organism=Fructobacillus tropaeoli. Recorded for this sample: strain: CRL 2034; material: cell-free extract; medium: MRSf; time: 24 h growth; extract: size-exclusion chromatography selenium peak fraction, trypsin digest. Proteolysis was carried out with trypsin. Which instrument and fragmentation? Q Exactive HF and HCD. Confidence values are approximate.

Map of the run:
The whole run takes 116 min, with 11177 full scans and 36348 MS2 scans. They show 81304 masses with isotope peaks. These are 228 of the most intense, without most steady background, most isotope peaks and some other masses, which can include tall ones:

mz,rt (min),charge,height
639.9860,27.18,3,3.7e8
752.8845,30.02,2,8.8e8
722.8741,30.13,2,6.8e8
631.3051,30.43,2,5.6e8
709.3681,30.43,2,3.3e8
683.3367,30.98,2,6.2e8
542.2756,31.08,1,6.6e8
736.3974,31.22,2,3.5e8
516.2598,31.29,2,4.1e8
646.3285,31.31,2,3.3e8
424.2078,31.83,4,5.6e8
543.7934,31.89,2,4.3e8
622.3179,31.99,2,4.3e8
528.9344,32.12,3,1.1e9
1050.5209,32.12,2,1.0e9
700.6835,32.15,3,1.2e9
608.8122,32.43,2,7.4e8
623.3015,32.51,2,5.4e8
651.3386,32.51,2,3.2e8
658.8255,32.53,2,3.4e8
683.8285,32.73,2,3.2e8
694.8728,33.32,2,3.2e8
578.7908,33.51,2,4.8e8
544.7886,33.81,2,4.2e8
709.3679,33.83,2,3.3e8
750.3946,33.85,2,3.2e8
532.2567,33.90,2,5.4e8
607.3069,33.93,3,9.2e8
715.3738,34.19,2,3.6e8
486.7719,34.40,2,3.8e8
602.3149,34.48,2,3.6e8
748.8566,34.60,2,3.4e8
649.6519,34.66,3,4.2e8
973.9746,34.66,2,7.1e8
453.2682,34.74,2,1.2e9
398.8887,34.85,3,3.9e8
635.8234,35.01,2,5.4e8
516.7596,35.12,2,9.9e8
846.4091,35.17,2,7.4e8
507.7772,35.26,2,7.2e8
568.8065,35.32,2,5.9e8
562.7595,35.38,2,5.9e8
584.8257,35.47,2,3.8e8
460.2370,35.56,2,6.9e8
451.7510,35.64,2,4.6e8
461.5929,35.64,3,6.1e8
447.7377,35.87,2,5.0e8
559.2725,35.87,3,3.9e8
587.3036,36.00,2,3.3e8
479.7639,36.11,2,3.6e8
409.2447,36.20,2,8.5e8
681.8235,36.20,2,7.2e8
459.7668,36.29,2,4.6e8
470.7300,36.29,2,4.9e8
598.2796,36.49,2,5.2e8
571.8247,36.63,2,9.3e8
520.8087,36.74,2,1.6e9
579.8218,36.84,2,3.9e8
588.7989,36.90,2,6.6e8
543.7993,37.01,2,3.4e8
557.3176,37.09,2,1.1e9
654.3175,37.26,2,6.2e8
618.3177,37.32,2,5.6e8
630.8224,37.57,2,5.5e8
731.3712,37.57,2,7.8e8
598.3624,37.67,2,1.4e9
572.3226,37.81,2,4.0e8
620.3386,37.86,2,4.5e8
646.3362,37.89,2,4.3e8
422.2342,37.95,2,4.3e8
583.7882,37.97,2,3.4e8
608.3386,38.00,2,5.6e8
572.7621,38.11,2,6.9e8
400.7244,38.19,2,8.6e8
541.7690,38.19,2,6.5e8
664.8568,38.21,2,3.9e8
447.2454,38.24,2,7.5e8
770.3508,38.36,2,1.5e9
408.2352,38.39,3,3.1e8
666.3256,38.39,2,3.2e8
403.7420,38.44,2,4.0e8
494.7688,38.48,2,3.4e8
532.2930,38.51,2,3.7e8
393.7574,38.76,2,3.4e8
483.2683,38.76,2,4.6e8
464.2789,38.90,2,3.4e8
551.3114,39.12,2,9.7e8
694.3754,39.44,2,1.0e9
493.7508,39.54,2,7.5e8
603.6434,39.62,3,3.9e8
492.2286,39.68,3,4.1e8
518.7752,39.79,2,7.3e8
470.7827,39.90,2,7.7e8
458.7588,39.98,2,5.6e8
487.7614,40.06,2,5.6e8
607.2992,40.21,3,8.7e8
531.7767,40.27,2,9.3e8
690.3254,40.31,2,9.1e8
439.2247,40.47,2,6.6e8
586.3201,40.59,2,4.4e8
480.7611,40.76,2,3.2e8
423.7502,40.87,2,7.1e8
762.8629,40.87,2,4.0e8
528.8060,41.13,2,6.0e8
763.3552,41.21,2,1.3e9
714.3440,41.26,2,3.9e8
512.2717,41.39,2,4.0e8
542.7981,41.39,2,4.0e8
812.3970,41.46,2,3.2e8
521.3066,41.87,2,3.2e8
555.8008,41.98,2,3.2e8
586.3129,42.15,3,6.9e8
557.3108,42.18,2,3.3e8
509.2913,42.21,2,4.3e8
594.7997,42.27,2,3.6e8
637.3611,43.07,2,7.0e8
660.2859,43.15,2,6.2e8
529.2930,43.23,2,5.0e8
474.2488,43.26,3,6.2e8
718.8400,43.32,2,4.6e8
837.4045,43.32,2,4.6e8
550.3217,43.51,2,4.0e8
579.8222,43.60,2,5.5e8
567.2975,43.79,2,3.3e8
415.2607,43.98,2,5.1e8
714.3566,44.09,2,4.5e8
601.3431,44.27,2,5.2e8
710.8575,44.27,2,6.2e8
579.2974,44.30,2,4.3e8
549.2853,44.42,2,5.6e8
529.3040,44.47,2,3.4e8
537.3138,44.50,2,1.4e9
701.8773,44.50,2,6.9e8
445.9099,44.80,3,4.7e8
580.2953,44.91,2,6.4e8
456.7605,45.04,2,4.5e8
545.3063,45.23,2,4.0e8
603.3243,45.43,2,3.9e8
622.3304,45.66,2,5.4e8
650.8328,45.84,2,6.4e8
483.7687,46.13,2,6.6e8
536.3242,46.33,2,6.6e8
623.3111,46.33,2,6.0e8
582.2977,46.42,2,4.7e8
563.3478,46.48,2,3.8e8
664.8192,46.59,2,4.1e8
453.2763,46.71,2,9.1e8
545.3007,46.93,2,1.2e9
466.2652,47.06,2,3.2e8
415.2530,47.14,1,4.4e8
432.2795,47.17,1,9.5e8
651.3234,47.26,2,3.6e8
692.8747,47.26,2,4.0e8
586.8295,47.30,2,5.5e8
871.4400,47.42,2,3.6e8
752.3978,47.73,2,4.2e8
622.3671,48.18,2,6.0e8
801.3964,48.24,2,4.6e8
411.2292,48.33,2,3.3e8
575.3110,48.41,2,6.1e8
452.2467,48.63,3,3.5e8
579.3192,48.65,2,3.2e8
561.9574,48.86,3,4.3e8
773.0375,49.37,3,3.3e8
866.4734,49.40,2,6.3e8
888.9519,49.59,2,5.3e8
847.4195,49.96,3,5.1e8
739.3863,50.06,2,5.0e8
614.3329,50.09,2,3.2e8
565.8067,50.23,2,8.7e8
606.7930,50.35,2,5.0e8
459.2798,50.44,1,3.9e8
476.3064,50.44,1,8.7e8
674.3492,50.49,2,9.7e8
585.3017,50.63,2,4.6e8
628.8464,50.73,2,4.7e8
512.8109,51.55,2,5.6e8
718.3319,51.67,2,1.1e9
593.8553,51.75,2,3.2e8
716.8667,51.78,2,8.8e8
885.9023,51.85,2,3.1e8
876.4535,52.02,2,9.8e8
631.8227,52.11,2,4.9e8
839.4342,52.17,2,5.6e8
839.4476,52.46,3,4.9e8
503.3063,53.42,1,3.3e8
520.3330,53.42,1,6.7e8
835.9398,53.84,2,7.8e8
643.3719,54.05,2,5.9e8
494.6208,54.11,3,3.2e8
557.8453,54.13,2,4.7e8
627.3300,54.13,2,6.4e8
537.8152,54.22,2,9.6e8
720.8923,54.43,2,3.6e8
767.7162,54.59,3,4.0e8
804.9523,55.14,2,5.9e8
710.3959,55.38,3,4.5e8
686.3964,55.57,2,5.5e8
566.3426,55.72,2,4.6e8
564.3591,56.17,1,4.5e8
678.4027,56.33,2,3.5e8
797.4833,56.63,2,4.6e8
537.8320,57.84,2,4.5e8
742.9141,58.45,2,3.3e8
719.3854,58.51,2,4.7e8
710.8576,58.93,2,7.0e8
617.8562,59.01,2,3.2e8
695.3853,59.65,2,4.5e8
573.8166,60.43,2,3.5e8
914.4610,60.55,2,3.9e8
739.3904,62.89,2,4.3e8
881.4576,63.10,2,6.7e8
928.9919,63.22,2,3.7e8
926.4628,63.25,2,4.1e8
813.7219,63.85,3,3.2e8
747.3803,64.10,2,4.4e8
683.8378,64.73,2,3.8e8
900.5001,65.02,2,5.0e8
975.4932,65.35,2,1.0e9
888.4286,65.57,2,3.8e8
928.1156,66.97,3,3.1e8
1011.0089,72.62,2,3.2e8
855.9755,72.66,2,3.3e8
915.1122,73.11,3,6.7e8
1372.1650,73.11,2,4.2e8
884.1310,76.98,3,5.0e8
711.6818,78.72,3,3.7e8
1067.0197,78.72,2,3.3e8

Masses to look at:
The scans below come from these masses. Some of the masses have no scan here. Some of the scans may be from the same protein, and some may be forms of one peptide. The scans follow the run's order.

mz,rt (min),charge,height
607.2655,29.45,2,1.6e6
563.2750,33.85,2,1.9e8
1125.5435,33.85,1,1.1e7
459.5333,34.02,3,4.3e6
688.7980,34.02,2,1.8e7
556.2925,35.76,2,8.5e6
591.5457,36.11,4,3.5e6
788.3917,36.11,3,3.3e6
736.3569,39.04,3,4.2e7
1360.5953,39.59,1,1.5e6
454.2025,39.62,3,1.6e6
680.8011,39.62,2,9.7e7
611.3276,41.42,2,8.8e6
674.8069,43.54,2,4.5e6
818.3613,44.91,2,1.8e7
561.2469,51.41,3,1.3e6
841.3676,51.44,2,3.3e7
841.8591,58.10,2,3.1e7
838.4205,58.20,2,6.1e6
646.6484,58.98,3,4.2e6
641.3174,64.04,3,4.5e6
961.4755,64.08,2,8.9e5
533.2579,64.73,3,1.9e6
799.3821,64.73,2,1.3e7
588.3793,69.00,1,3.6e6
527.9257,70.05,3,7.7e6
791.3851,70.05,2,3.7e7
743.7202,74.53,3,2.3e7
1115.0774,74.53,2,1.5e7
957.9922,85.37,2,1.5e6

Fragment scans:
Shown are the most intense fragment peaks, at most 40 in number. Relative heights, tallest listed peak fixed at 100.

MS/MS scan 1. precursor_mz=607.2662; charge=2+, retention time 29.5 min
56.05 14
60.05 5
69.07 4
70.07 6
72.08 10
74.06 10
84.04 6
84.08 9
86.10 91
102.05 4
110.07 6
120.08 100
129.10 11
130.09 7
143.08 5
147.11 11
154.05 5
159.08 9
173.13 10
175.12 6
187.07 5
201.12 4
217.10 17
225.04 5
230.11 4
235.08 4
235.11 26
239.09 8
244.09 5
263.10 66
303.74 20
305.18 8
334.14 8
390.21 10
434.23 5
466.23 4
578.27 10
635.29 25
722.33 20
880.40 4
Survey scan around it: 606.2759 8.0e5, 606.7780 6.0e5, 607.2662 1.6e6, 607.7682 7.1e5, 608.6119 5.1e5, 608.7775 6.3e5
Labelled peaks: 175.12 y1 +R | 390.21 y4 +SGA | 578.27 y6 +GM | 635.29 y7 +G | 722.33 y8 +S | 880.40 y10 +GT | 263.10 b2 +FD | 334.14 b3 +A | 235.11 a2 | 159.08 int GT | 187.07 int DA | 230.11 int AGT | 244.09 int DAG | 60.05 imm S | 74.06 imm T | 120.08 imm F
Best hit: FDAGTSGGMSGAR [99%]

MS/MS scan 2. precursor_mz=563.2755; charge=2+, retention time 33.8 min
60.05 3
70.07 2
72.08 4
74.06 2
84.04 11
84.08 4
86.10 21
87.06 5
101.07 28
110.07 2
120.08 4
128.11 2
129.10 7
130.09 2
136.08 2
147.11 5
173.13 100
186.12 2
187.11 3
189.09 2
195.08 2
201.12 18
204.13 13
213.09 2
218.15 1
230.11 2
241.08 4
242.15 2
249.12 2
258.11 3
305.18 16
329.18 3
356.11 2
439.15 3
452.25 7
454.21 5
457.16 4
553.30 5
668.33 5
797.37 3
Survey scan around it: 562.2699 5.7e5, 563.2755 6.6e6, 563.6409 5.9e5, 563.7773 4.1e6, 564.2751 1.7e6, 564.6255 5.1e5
Labelled peaks: 147.11 y1 +K | 204.13 y2 +G | 305.18 y3 +T | 452.25 y4 +F | 553.30 y5 +T | 668.33 y6 +D | 797.37 y7 +E | 201.12 b2 +SL | 329.18 b3 +Q | 129.10 y1-H2O | 130.09 y1-NH3 | 186.12 y2-H2O | 187.11 y2-NH3 | 454.21 y8-H2O++ | 60.05 a1 | 173.13 a2 | 230.11 int QE-CO | 242.15 int LQ | 249.12 int TF | 258.11 int QE | 74.06 imm T | 84.04 imm E-H2O | 84.08 imm K-NH3 | 86.10 imm L/I | 101.07 imm Q | 120.08 imm F
Best hit: SLQEDTFTGK [99%]

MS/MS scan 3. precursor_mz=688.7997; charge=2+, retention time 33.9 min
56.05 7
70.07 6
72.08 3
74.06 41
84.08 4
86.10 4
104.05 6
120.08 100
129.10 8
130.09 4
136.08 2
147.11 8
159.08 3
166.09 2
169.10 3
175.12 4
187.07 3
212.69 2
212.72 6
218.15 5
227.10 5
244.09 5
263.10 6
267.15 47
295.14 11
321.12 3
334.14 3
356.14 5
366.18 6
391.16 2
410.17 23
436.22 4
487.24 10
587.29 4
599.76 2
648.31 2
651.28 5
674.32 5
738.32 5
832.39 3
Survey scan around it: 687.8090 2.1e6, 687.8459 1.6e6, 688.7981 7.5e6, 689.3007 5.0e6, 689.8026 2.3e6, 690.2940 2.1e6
Labelled peaks: 175.12 y1 +R | 651.28 y7 | 738.32 y8 +S | 295.14 b2 +FF | 410.17 b3 +D | 587.29 y7-CH4SO | 674.32 y8-CH4SO | 832.39 y10-CH4SO | 267.15 a2 | 159.08 int GT | 187.07 int DA | 244.09 int DAG | 263.10 int FD | 334.14 int FDA | 391.16 int FDAG | 74.06 imm T | 104.05 imm M | 120.08 imm F
Best hit: FFDAGTSGGM(ox)SGAR [90%]

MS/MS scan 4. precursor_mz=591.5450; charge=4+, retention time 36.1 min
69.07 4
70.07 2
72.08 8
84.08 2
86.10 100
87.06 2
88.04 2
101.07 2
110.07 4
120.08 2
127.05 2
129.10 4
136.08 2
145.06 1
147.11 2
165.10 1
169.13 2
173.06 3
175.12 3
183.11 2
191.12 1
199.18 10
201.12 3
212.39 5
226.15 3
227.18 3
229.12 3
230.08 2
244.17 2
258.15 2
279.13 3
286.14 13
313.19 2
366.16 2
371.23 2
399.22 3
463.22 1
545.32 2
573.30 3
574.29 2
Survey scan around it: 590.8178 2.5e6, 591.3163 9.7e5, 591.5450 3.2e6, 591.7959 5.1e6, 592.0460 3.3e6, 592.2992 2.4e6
Labelled peaks: 175.12 y1 +R | 545.32 y4 +QNK | 173.06 b2 +GD | 286.14 b3 +I | 399.22 b4 +I | 145.06 a2 | 258.15 a3 | 371.23 a4 | 199.18 int II-CO | 201.12 int DI-CO | 227.18 int II | 229.12 int DI | 230.08 int DN | 84.08 imm K-NH3 | 86.10 imm L/I | 87.06 imm N | 88.04 imm D | 101.07 imm Q | 136.08 imm Y
Best hit: GDIIIDGGNSNYKDNLEQNKR [90%]

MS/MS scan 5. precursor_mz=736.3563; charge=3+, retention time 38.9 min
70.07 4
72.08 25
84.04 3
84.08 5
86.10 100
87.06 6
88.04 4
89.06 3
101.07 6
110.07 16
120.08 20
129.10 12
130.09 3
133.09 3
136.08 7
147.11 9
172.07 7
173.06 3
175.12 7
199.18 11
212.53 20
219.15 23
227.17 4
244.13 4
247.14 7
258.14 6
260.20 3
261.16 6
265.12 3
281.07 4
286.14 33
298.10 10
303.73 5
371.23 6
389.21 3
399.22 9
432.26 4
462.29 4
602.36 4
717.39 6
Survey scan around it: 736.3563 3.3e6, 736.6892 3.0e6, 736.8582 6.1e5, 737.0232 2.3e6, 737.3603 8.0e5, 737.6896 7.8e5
Against scan 4, the neutral mass is about 156.10 Da lighter. Shared peaks include that scan's b2, b3 and b4. Shifted by that mass: scan 4's y4 to 389.21 (y3 here).
Labelled peaks: 147.11 y1 +K | 261.16 y2 +N | 389.21 y3 +Q | 173.06 b2 +GD | 286.14 b3 +I | 399.22 b4 +I | 129.10 y1-H2O | 130.09 y1-NH3 | 244.13 y2-NH3 | 258.14 a3 | 172.07 int GN | 199.18 int II-CO | 227.17 int II | 84.04 imm E-H2O | 84.08 imm K-NH3 | 86.10 imm L/I | 87.06 imm N | 88.04 imm D | 101.07 imm Q | 136.08 imm Y
Best hit: GDIIIDGGNSNYKDNLEQNK [90%]

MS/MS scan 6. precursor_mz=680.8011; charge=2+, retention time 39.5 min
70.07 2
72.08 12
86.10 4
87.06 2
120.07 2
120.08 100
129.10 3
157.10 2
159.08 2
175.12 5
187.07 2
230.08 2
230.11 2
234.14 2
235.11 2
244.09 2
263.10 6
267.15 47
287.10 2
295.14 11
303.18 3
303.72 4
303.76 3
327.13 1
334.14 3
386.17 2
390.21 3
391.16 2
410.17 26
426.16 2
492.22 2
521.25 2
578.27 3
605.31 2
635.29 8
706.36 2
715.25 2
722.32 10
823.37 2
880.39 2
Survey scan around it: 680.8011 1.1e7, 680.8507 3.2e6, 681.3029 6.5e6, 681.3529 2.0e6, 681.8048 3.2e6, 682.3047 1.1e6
Relative to scan 3, the neutral mass is about 16.00 Da lighter. The peaks in common include scan 3's b2, b3 and y1. Moved by the same mass: that scan's y7 to 635.29, y8 to 722.32.
Labelled peaks: 175.12 y1 +R | 303.18 y3 +GA | 390.21 y4 +S | 521.25 y5 +M | 578.27 y6 +G | 635.29 y7 +G | 722.32 y8 +S | 823.37 y9 +T | 880.39 y10 +G | 295.14 b2 +FF | 410.17 b3 +D | 267.15 a2 | 159.08 int GT | 187.07 int DA | 230.11 int AGT | 235.11 int FD-CO | 244.09 int DAG | 263.10 int FD | 334.14 int FDA | 391.16 int FDAG | 120.08 imm F
Best hit: FFDAGTSGGMSGAR [99%]

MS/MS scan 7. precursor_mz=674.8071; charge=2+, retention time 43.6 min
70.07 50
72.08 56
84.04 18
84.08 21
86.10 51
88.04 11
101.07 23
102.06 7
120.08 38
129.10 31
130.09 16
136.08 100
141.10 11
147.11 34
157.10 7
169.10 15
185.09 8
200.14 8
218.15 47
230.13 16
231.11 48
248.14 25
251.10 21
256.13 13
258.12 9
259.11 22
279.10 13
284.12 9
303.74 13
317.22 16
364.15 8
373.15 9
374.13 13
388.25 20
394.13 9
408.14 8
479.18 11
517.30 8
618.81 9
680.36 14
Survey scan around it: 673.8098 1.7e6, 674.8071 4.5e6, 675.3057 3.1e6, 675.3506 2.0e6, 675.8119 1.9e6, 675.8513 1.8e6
Labelled peaks: 147.11 y1 +K | 218.15 y2 +A | 317.22 y3 +V | 388.25 y4 +A | 517.30 y5 +E | 680.36 y6 +Y | 129.10 y1-H2O | 130.09 y1-NH3 | 200.14 y2-H2O | 258.12 b2-H2O | 259.11 b2-NH3 | 373.15 b3-H2O | 374.13 b3-NH3 | 101.07 a1 | 248.14 a2 | 251.10 int DY-CO | 279.10 int DY | 364.15 int YEA | 394.13 int DYD | 408.14 int DYE | 479.18 int DYEA | 72.08 imm V | 84.04 imm E-H2O | 84.08 imm K-NH3 | 88.04 imm D | 102.06 imm E | 120.08 imm F | 136.08 imm Y
Best hit: QFDYDYEAVAK [99%]

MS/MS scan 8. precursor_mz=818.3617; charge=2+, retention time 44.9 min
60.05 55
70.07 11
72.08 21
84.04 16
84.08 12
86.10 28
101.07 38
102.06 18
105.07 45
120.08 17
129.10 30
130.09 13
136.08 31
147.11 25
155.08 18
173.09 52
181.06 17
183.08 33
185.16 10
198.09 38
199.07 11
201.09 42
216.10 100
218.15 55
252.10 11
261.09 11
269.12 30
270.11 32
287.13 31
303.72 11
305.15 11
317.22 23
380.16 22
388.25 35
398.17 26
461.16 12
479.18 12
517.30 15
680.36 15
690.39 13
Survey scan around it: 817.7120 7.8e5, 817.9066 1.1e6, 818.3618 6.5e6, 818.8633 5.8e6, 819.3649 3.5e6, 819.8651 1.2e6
Compared with scan 7, this peptide measures about 287.11 Da heavier. Shared peaks include scan 7's y1, y2, y3, y4, y5 and y6.
Labelled peaks: 147.11 y1 +K | 218.15 y2 +A | 317.22 y3 +V | 388.25 y4 +A | 517.30 y5 +E | 680.36 y6 +Y | 201.09 b2 +EA | 129.10 y1-H2O | 130.09 y1-NH3 | 183.08 b2-H2O | 270.11 b3-H2O | 398.17 b4-H2O | 102.06 a1 | 173.09 a2 | 198.09 int SQ-H2O | 216.10 int SQ | 269.12 int ASQ-H2O | 287.13 int ASQ | 479.18 int DYEA | 60.05 imm S | 72.08 imm V | 84.04 imm E-H2O | 84.08 imm K-NH3 | 101.07 imm Q | 120.08 imm F | 136.08 imm Y
Best hit: EASQFDYDYEAVAK [99%]

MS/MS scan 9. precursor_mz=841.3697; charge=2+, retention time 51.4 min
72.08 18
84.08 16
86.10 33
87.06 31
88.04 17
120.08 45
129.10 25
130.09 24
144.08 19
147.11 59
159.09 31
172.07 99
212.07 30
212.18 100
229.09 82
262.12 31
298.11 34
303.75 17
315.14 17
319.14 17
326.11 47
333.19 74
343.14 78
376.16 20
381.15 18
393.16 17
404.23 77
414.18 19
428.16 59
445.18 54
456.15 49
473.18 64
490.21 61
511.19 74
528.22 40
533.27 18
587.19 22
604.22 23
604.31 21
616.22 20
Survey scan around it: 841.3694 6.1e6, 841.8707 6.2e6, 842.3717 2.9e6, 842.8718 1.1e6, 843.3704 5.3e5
Labelled peaks: 147.11 y1 +K | 333.19 y2 +W | 404.23 y3 +A | 533.27 y4 +E | 604.31 y5 +A | 172.07 b2 +NG | 229.09 b3 +G | 343.14 b4 +N | 490.21 b5 +F | 129.10 y1-H2O | 130.09 y1-NH3 | 212.07 b3-NH3 | 326.11 b4-NH3 | 473.18 b5-NH3 | 604.22 b6-NH3 | 87.06 a1 | 144.08 a2 | 315.14 a4 | 262.12 int NF | 319.14 int GNF | 376.16 int GGNF | 393.16 int NFM | 84.08 imm K-NH3 | 86.10 imm L/I | 88.04 imm D | 120.08 imm F | 159.09 imm W
Best hit: NGGNFMIGGDDAEAWK [99%]

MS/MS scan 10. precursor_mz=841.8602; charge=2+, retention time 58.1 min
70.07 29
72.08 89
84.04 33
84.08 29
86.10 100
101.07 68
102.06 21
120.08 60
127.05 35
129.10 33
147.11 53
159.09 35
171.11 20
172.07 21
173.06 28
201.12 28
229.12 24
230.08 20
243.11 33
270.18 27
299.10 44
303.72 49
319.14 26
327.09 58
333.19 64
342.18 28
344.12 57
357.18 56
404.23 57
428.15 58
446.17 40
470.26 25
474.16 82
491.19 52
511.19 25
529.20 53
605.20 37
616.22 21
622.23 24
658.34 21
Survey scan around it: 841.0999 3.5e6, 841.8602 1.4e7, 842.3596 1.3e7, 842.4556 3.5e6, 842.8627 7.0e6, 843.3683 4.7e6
Against scan 9, the neutral mass is about 0.98 Da heavier. Shared peaks include that scan's y1, y2 and y3. Shifted by that mass: that scan's b2 to 173.06, b3 to 230.08, b4 to 344.12, b5 to 491.19.
Labelled peaks: 147.11 y1 +K | 333.19 y2 +W | 404.23 y3 +A | 173.06 b2 +N(deam)G | 230.08 b3 +G | 344.12 b4 +N | 491.19 b5 +F | 622.23 b6 +M | 129.10 y1-H2O | 327.09 b4-NH3 | 474.16 b5-NH3 | 605.20 b6-NH3 | 171.11 int IG | 172.07 int GN | 319.14 int GNF | 84.04 imm E-H2O | 84.08 imm K-NH3 | 86.10 imm L/I | 102.06 imm E | 120.08 imm F | 159.09 imm W
Best hit: N(deam)GGNFMIGGDDAEAWK [90%]

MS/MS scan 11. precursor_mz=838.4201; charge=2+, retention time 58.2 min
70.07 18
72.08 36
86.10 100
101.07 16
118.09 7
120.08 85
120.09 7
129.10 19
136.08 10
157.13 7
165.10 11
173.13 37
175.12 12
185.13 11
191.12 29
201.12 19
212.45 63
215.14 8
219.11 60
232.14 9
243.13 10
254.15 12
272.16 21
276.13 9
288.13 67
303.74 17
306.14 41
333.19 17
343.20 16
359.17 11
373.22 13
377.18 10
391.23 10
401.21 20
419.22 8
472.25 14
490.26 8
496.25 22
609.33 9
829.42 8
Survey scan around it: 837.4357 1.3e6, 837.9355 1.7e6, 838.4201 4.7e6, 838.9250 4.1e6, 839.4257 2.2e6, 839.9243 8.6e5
Labelled peaks: 175.12 y1 +R | 232.14 y2 +G | 333.19 y3 +T | 496.25 y4 +Y | 609.33 y5 +L | 829.42 y7 +GY | 219.11 b2 +FA | 306.14 b3 +S | 490.26 b5 +IA | 288.13 b3-H2O | 401.21 b4-H2O | 472.25 b5-H2O | 191.12 a2 | 157.13 int IA-CO | 173.13 int SI-CO | 185.13 int IA | 201.12 int SI | 215.14 int LE-CO | 243.13 int LE | 254.15 int ASI-H2O | 272.16 int ASI | 343.20 int ASIA | 86.10 imm L/I | 120.08 imm F | 136.08 imm Y
Best hit: FASIALEDGYLYTGR [99%]

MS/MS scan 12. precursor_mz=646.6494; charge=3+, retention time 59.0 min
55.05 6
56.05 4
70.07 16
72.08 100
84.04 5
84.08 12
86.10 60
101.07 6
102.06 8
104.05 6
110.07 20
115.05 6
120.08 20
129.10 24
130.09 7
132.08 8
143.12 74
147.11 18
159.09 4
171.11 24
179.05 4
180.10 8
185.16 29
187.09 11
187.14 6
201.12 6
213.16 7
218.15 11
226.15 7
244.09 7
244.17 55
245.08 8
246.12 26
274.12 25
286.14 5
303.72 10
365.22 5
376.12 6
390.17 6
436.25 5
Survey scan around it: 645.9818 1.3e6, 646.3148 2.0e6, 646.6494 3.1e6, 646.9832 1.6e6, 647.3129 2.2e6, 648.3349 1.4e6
Labelled peaks: 147.11 y1 +K | 244.17 y2 +P | 180.10 y3++ +D | 274.12 b2 +SW | 129.10 y1-H2O | 130.09 y1-NH3 | 226.15 y2-H2O | 246.12 a2 | 390.17 int LM(ox)E | 70.07 imm P | 84.04 imm E-H2O | 84.08 imm K-NH3 | 86.10 imm L/I | 101.07 imm Q | 102.06 imm E | 104.05 imm M | 120.08 imm F | 159.09 imm W
Best hit: SWLM(ox)ELAEEQFAKDPK [90%]

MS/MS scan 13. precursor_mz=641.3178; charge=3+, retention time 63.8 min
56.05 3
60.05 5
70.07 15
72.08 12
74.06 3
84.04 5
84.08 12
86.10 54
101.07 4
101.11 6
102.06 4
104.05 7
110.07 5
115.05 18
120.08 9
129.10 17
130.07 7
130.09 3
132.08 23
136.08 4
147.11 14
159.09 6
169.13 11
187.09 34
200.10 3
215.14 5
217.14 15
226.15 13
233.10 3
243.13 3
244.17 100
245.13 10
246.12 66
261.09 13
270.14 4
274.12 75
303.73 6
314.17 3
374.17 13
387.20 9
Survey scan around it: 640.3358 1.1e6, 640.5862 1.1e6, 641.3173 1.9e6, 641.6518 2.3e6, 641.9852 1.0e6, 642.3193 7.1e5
Against scan 12, the neutral mass is about 15.99 Da lighter. Recurring here: that scan's b2, y1 and y2.
Labelled peaks: 147.11 y1 +K | 74.06 y1++ | 244.17 y2 +P | 274.12 b2 +SW | 387.20 b3 +L | 129.10 y1-H2O | 130.09 y1-NH3 | 226.15 y2-H2O | 60.05 a1 | 246.12 a2 | 215.14 int EL-CO | 217.14 int LM-CO | 233.10 int ME-CO | 243.13 int EL | 245.13 int LM | 261.09 int ME | 314.17 int ELA | 374.17 int LME | 70.07 imm P | 84.04 imm E-H2O | 84.08 imm K-NH3 | 86.10 imm L/I | 101.07 imm Q | 101.11 imm K | 102.06 imm E | 104.05 imm M | 120.08 imm F | 159.09 imm W
Best hit: SWLMELAEEQFAKDPK [90%]

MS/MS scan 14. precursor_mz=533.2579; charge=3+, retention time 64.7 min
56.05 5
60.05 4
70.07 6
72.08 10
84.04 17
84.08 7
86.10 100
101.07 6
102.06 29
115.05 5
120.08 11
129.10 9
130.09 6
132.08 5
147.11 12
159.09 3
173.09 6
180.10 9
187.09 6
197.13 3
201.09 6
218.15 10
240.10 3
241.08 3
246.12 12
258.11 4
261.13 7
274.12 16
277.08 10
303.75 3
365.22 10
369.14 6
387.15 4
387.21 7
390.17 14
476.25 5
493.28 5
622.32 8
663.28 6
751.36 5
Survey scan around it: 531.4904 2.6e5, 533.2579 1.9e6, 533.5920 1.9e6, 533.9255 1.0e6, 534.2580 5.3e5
Labelled peaks: 147.11 y1 +K | 218.15 y2 +A | 365.22 y3 +F | 493.28 y4 +Q | 622.32 y5 +E | 751.36 y6 +E | 274.12 b2 +SW | 663.28 b5 +LM(ox)E | 129.10 y1-H2O | 130.09 y1-NH3 | 476.25 y4-NH3 | 60.05 a1 | 246.12 a2 | 173.09 int AE-CO | 201.09 int AE | 240.10 int EQ-H2O | 258.11 int EQ | 261.13 int LM(ox) | 277.08 int M(ox)E | 369.14 int EEQ-H2O | 387.15 int EEQ | 390.17 int LM(ox)E | 84.04 imm E-H2O | 84.08 imm K-NH3 | 86.10 imm L/I | 101.07 imm Q | 102.06 imm E | 120.08 imm F | 159.09 imm W
Best hit: SWLM(ox)ELAEEQFAK [99%]

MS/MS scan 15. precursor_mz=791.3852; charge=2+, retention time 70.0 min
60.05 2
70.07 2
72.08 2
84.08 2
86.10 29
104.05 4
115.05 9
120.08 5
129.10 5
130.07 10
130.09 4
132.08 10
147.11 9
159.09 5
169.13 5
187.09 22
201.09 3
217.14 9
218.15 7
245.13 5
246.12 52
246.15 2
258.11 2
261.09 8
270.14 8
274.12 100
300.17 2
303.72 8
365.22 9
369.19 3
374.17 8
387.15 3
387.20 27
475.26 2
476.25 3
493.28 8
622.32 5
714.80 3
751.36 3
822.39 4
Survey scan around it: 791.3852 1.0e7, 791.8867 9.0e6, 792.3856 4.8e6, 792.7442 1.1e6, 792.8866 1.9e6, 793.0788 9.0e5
Relative to scan 14, this peptide measures about 16.00 Da lighter. Shared peaks include scan 14's b2, y1, y2, y3, y4, y5 and y6.
Labelled peaks: 147.11 y1 +K | 218.15 y2 +A | 365.22 y3 +F | 493.28 y4 +Q | 622.32 y5 +E | 751.36 y6 +E | 822.39 y7 +A | 274.12 b2 +SW | 387.20 b3 +L | 129.10 y1-H2O | 130.09 y1-NH3 | 475.26 y4-H2O | 476.25 y4-NH3 | 369.19 b3-H2O | 60.05 a1 | 246.12 a2 | 201.09 int AE | 217.14 int LM-CO | 245.13 int LM | 258.11 int EQ | 261.09 int ME | 300.17 int WL | 374.17 int LME | 84.08 imm K-NH3 | 86.10 imm L/I | 104.05 imm M | 120.08 imm F | 159.09 imm W
Best hit: SWLMELAEEQFAK [99%]

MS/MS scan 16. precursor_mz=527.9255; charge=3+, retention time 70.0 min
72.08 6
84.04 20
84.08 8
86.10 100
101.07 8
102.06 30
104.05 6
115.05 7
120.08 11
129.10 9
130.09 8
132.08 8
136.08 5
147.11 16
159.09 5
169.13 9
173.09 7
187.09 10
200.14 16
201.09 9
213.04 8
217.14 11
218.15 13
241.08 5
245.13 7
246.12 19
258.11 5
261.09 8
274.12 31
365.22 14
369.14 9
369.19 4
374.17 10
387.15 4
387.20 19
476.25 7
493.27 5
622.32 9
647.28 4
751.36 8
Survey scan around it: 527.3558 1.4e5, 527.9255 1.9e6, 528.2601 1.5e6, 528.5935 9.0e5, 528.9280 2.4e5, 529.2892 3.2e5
The same neutral mass as scan 15, at another charge and at about the same time. Shared peaks include scan 15's b2, b3, y1, y2, y3, y4, y5 and y6.
Labelled peaks: 147.11 y1 +K | 218.15 y2 +A | 365.22 y3 +F | 493.27 y4 +Q | 622.32 y5 +E | 751.36 y6 +E | 274.12 b2 +SW | 387.20 b3 +L | 647.28 b5 +ME | 129.10 y1-H2O | 130.09 y1-NH3 | 200.14 y2-H2O | 476.25 y4-NH3 | 369.19 b3-H2O | 246.12 a2 | 173.09 int AE-CO | 201.09 int AE | 217.14 int LM-CO | 245.13 int LM | 258.11 int EQ | 261.09 int ME | 374.17 int LME | 84.04 imm E-H2O | 84.08 imm K-NH3 | 86.10 imm L/I | 101.07 imm Q | 102.06 imm E | 104.05 imm M | 120.08 imm F | 159.09 imm W
Best hit: SWLMELAEEQFAK [99%]

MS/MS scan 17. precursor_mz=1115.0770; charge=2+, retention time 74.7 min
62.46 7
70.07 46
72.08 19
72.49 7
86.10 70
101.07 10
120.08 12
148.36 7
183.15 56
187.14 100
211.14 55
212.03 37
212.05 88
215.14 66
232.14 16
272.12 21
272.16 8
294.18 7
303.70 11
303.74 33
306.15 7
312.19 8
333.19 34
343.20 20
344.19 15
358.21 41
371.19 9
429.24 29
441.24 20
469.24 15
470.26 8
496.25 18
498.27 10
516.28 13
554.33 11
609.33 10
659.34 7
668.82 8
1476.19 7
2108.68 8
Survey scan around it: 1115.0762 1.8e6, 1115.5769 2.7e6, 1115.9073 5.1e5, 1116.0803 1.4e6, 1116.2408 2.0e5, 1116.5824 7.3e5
Compared with scan 11, the neutral mass is about 553.31 Da heavier. Recurring here: scan 11's y2, y3, y4 and y5.
Labelled peaks: 232.14 y2 +GR | 333.19 y3 +T | 496.25 y4 +Y | 609.33 y5 +L | 215.14 b2 +TI | 344.19 b3 +E | 441.24 b4 +P | 554.33 b5 +L | 187.14 a2 | 183.15 int PL-CO | 211.14 int PL | 306.15 int FAS | 343.20 int ASIA | 358.21 int PLF | 516.28 int PLFAS | 70.07 imm P | 86.10 imm L/I | 120.08 imm F
Best hit: TIEPLFASIALEDGYLYTGR [90%]

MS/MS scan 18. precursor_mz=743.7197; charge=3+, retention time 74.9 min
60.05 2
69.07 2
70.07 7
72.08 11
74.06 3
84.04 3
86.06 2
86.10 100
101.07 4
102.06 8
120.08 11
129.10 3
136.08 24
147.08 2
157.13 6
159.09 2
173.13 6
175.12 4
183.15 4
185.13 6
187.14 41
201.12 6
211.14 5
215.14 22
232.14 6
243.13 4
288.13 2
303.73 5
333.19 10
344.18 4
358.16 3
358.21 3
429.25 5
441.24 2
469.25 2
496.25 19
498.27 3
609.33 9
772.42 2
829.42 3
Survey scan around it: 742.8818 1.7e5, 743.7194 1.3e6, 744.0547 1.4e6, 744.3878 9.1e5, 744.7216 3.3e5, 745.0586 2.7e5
The same neutral mass as scan 17, in a different charge state and at about the same time. Recurring here: that scan's b2, b3, y2, y3, y4 and y5.
Labelled peaks: 175.12 y1 +R | 232.14 y2 +G | 333.19 y3 +T | 496.25 y4 +Y | 609.33 y5 +L | 829.42 y7 +GY | 215.14 b2 +TI | 344.18 b3 +E | 772.42 b7 | 74.06 a1 | 187.14 a2 | 157.13 int IA-CO | 173.13 int SI-CO | 183.15 int PL-CO | 185.13 int IA | 201.12 int SI | 211.14 int PL | 243.13 int IE | 358.16 int LED | 358.21 int PLF | 429.25 int PLFA | 60.05 imm S | 70.07 imm P | 84.04 imm E-H2O | 86.10 imm L/I | 102.06 imm E | 120.08 imm F | 136.08 imm Y
Best hit: TIEPLFASIALEDGYLYTGR [90%]

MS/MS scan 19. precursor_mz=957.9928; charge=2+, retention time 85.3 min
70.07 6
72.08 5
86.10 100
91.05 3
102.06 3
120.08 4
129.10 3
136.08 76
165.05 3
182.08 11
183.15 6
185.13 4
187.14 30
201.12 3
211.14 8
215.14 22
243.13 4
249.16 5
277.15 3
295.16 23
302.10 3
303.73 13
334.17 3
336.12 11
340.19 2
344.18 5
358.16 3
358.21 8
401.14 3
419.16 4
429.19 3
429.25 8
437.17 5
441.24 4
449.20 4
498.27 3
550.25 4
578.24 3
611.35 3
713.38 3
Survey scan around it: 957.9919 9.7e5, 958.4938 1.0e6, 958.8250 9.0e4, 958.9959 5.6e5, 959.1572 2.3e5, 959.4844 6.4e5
Relative to scan 18, this peptide measures about 314.17 Da lighter. The peaks in common include that scan's b2 and b3. Shifted by that mass: that scan's y4 to 182.08 (y1 here), y5 to 295.16 (y2 here).
Labelled peaks: 182.08 y1 +Y | 295.16 y2 +L | 215.14 b2 +TI | 344.18 b3 +E | 277.15 y2-H2O | 187.14 a2 | 183.15 int PL-CO | 185.13 int IA | 201.12 int SI | 211.14 int PL | 243.13 int IE | 302.10 int EDG | 334.17 int GYL | 336.12 int DGY | 340.19 int IEP | 358.21 int PLF | 429.19 int ALED | 429.25 int PLFA | 449.20 int DGYL | 70.07 imm P | 86.10 imm L/I | 102.06 imm E | 120.08 imm F | 136.08 imm Y
Best hit: TIEPLFASIALEDGYLY [55%]

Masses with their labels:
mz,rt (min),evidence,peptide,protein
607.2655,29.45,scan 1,FDAGTSGGMSGAR,6-phosphogluconate dehydrogenase (A0A3F3H2I4)
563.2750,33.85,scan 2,SLQEDTFTGK,6-phosphogluconate dehydrogenase (A0A3F3H2I4)
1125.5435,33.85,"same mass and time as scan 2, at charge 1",SLQEDTFTGK,6-phosphogluconate dehydrogenase (A0A3F3H2I4)
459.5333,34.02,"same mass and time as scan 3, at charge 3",FFDAGTSGGM(ox)SGAR,6-phosphogluconate dehydrogenase (A0A3F3H2I4)
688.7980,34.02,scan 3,FFDAGTSGGM(ox)SGAR,6-phosphogluconate dehydrogenase (A0A3F3H2I4)
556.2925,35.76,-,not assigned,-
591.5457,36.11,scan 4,GDIIIDGGNSNYKDNLEQNKR,6-phosphogluconate dehydrogenase (A0A3F3H2I4)
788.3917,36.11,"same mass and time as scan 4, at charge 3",GDIIIDGGNSNYKDNLEQNKR,6-phosphogluconate dehydrogenase (A0A3F3H2I4)
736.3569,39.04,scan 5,GDIIIDGGNSNYKDNLEQNK,6-phosphogluconate dehydrogenase (A0A3F3H2I4)
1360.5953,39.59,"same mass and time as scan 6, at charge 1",FFDAGTSGGMSGAR,6-phosphogluconate dehydrogenase (A0A3F3H2I4)
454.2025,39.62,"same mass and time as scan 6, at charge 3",FFDAGTSGGMSGAR,6-phosphogluconate dehydrogenase (A0A3F3H2I4)
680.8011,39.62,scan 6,FFDAGTSGGMSGAR,6-phosphogluconate dehydrogenase (A0A3F3H2I4)
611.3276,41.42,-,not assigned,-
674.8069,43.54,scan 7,QFDYDYEAVAK,6-phosphogluconate dehydrogenase (A0A3F3H2I4)
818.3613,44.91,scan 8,EASQFDYDYEAVAK,6-phosphogluconate dehydrogenase (A0A3F3H2I4)
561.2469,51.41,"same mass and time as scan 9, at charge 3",NGGNFMIGGDDAEAWK,6-phosphogluconate dehydrogenase (A0A3F3H2I4)
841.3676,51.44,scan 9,NGGNFMIGGDDAEAWK,6-phosphogluconate dehydrogenase (A0A3F3H2I4)
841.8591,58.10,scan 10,N(deam)GGNFMIGGDDAEAWK,6-phosphogluconate dehydrogenase (A0A3F3H2I4)
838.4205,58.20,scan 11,FASIALEDGYLYTGR,6-phosphogluconate dehydrogenase (A0A3F3H2I4)
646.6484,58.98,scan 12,SWLM(ox)ELAEEQFAKDPK,6-phosphogluconate dehydrogenase (A0A3F3H2I4)
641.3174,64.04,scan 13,SWLMELAEEQFAKDPK,6-phosphogluconate dehydrogenase (A0A3F3H2I4)
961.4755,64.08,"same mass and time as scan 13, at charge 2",SWLMELAEEQFAKDPK,6-phosphogluconate dehydrogenase (A0A3F3H2I4)
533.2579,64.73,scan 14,SWLM(ox)ELAEEQFAK,6-phosphogluconate dehydrogenase (A0A3F3H2I4)
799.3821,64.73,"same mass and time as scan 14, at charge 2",SWLM(ox)ELAEEQFAK,6-phosphogluconate dehydrogenase (A0A3F3H2I4)
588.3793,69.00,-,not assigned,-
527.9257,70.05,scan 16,SWLMELAEEQFAK,6-phosphogluconate dehydrogenase (A0A3F3H2I4)
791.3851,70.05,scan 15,SWLMELAEEQFAK,6-phosphogluconate dehydrogenase (A0A3F3H2I4)
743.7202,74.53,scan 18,TIEPLFASIALEDGYLYTGR,6-phosphogluconate dehydrogenase (A0A3F3H2I4)
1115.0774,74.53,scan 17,TIEPLFASIALEDGYLYTGR,6-phosphogluconate dehydrogenase (A0A3F3H2I4)
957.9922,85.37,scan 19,TIEPLFASIALEDGYLY (uncertain),"6-phosphogluconate dehydrogenase (A0A3F3H2I4), if the peptide is right"

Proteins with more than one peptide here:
- Scans 1, 2, 3, 4, 5, 6, 7, 8, 9, 10, 11, 12, 13, 14, 15, 16, 17 and 18: 12 peptides of 6-phosphogluconate dehydrogenase (FTRO_0030920, A0A3F3H2I4). These scans cover residues 89-109, 117-166, 196-209, 219-234 and 275-284 of its 302 residues. Scan 19 may belong here too.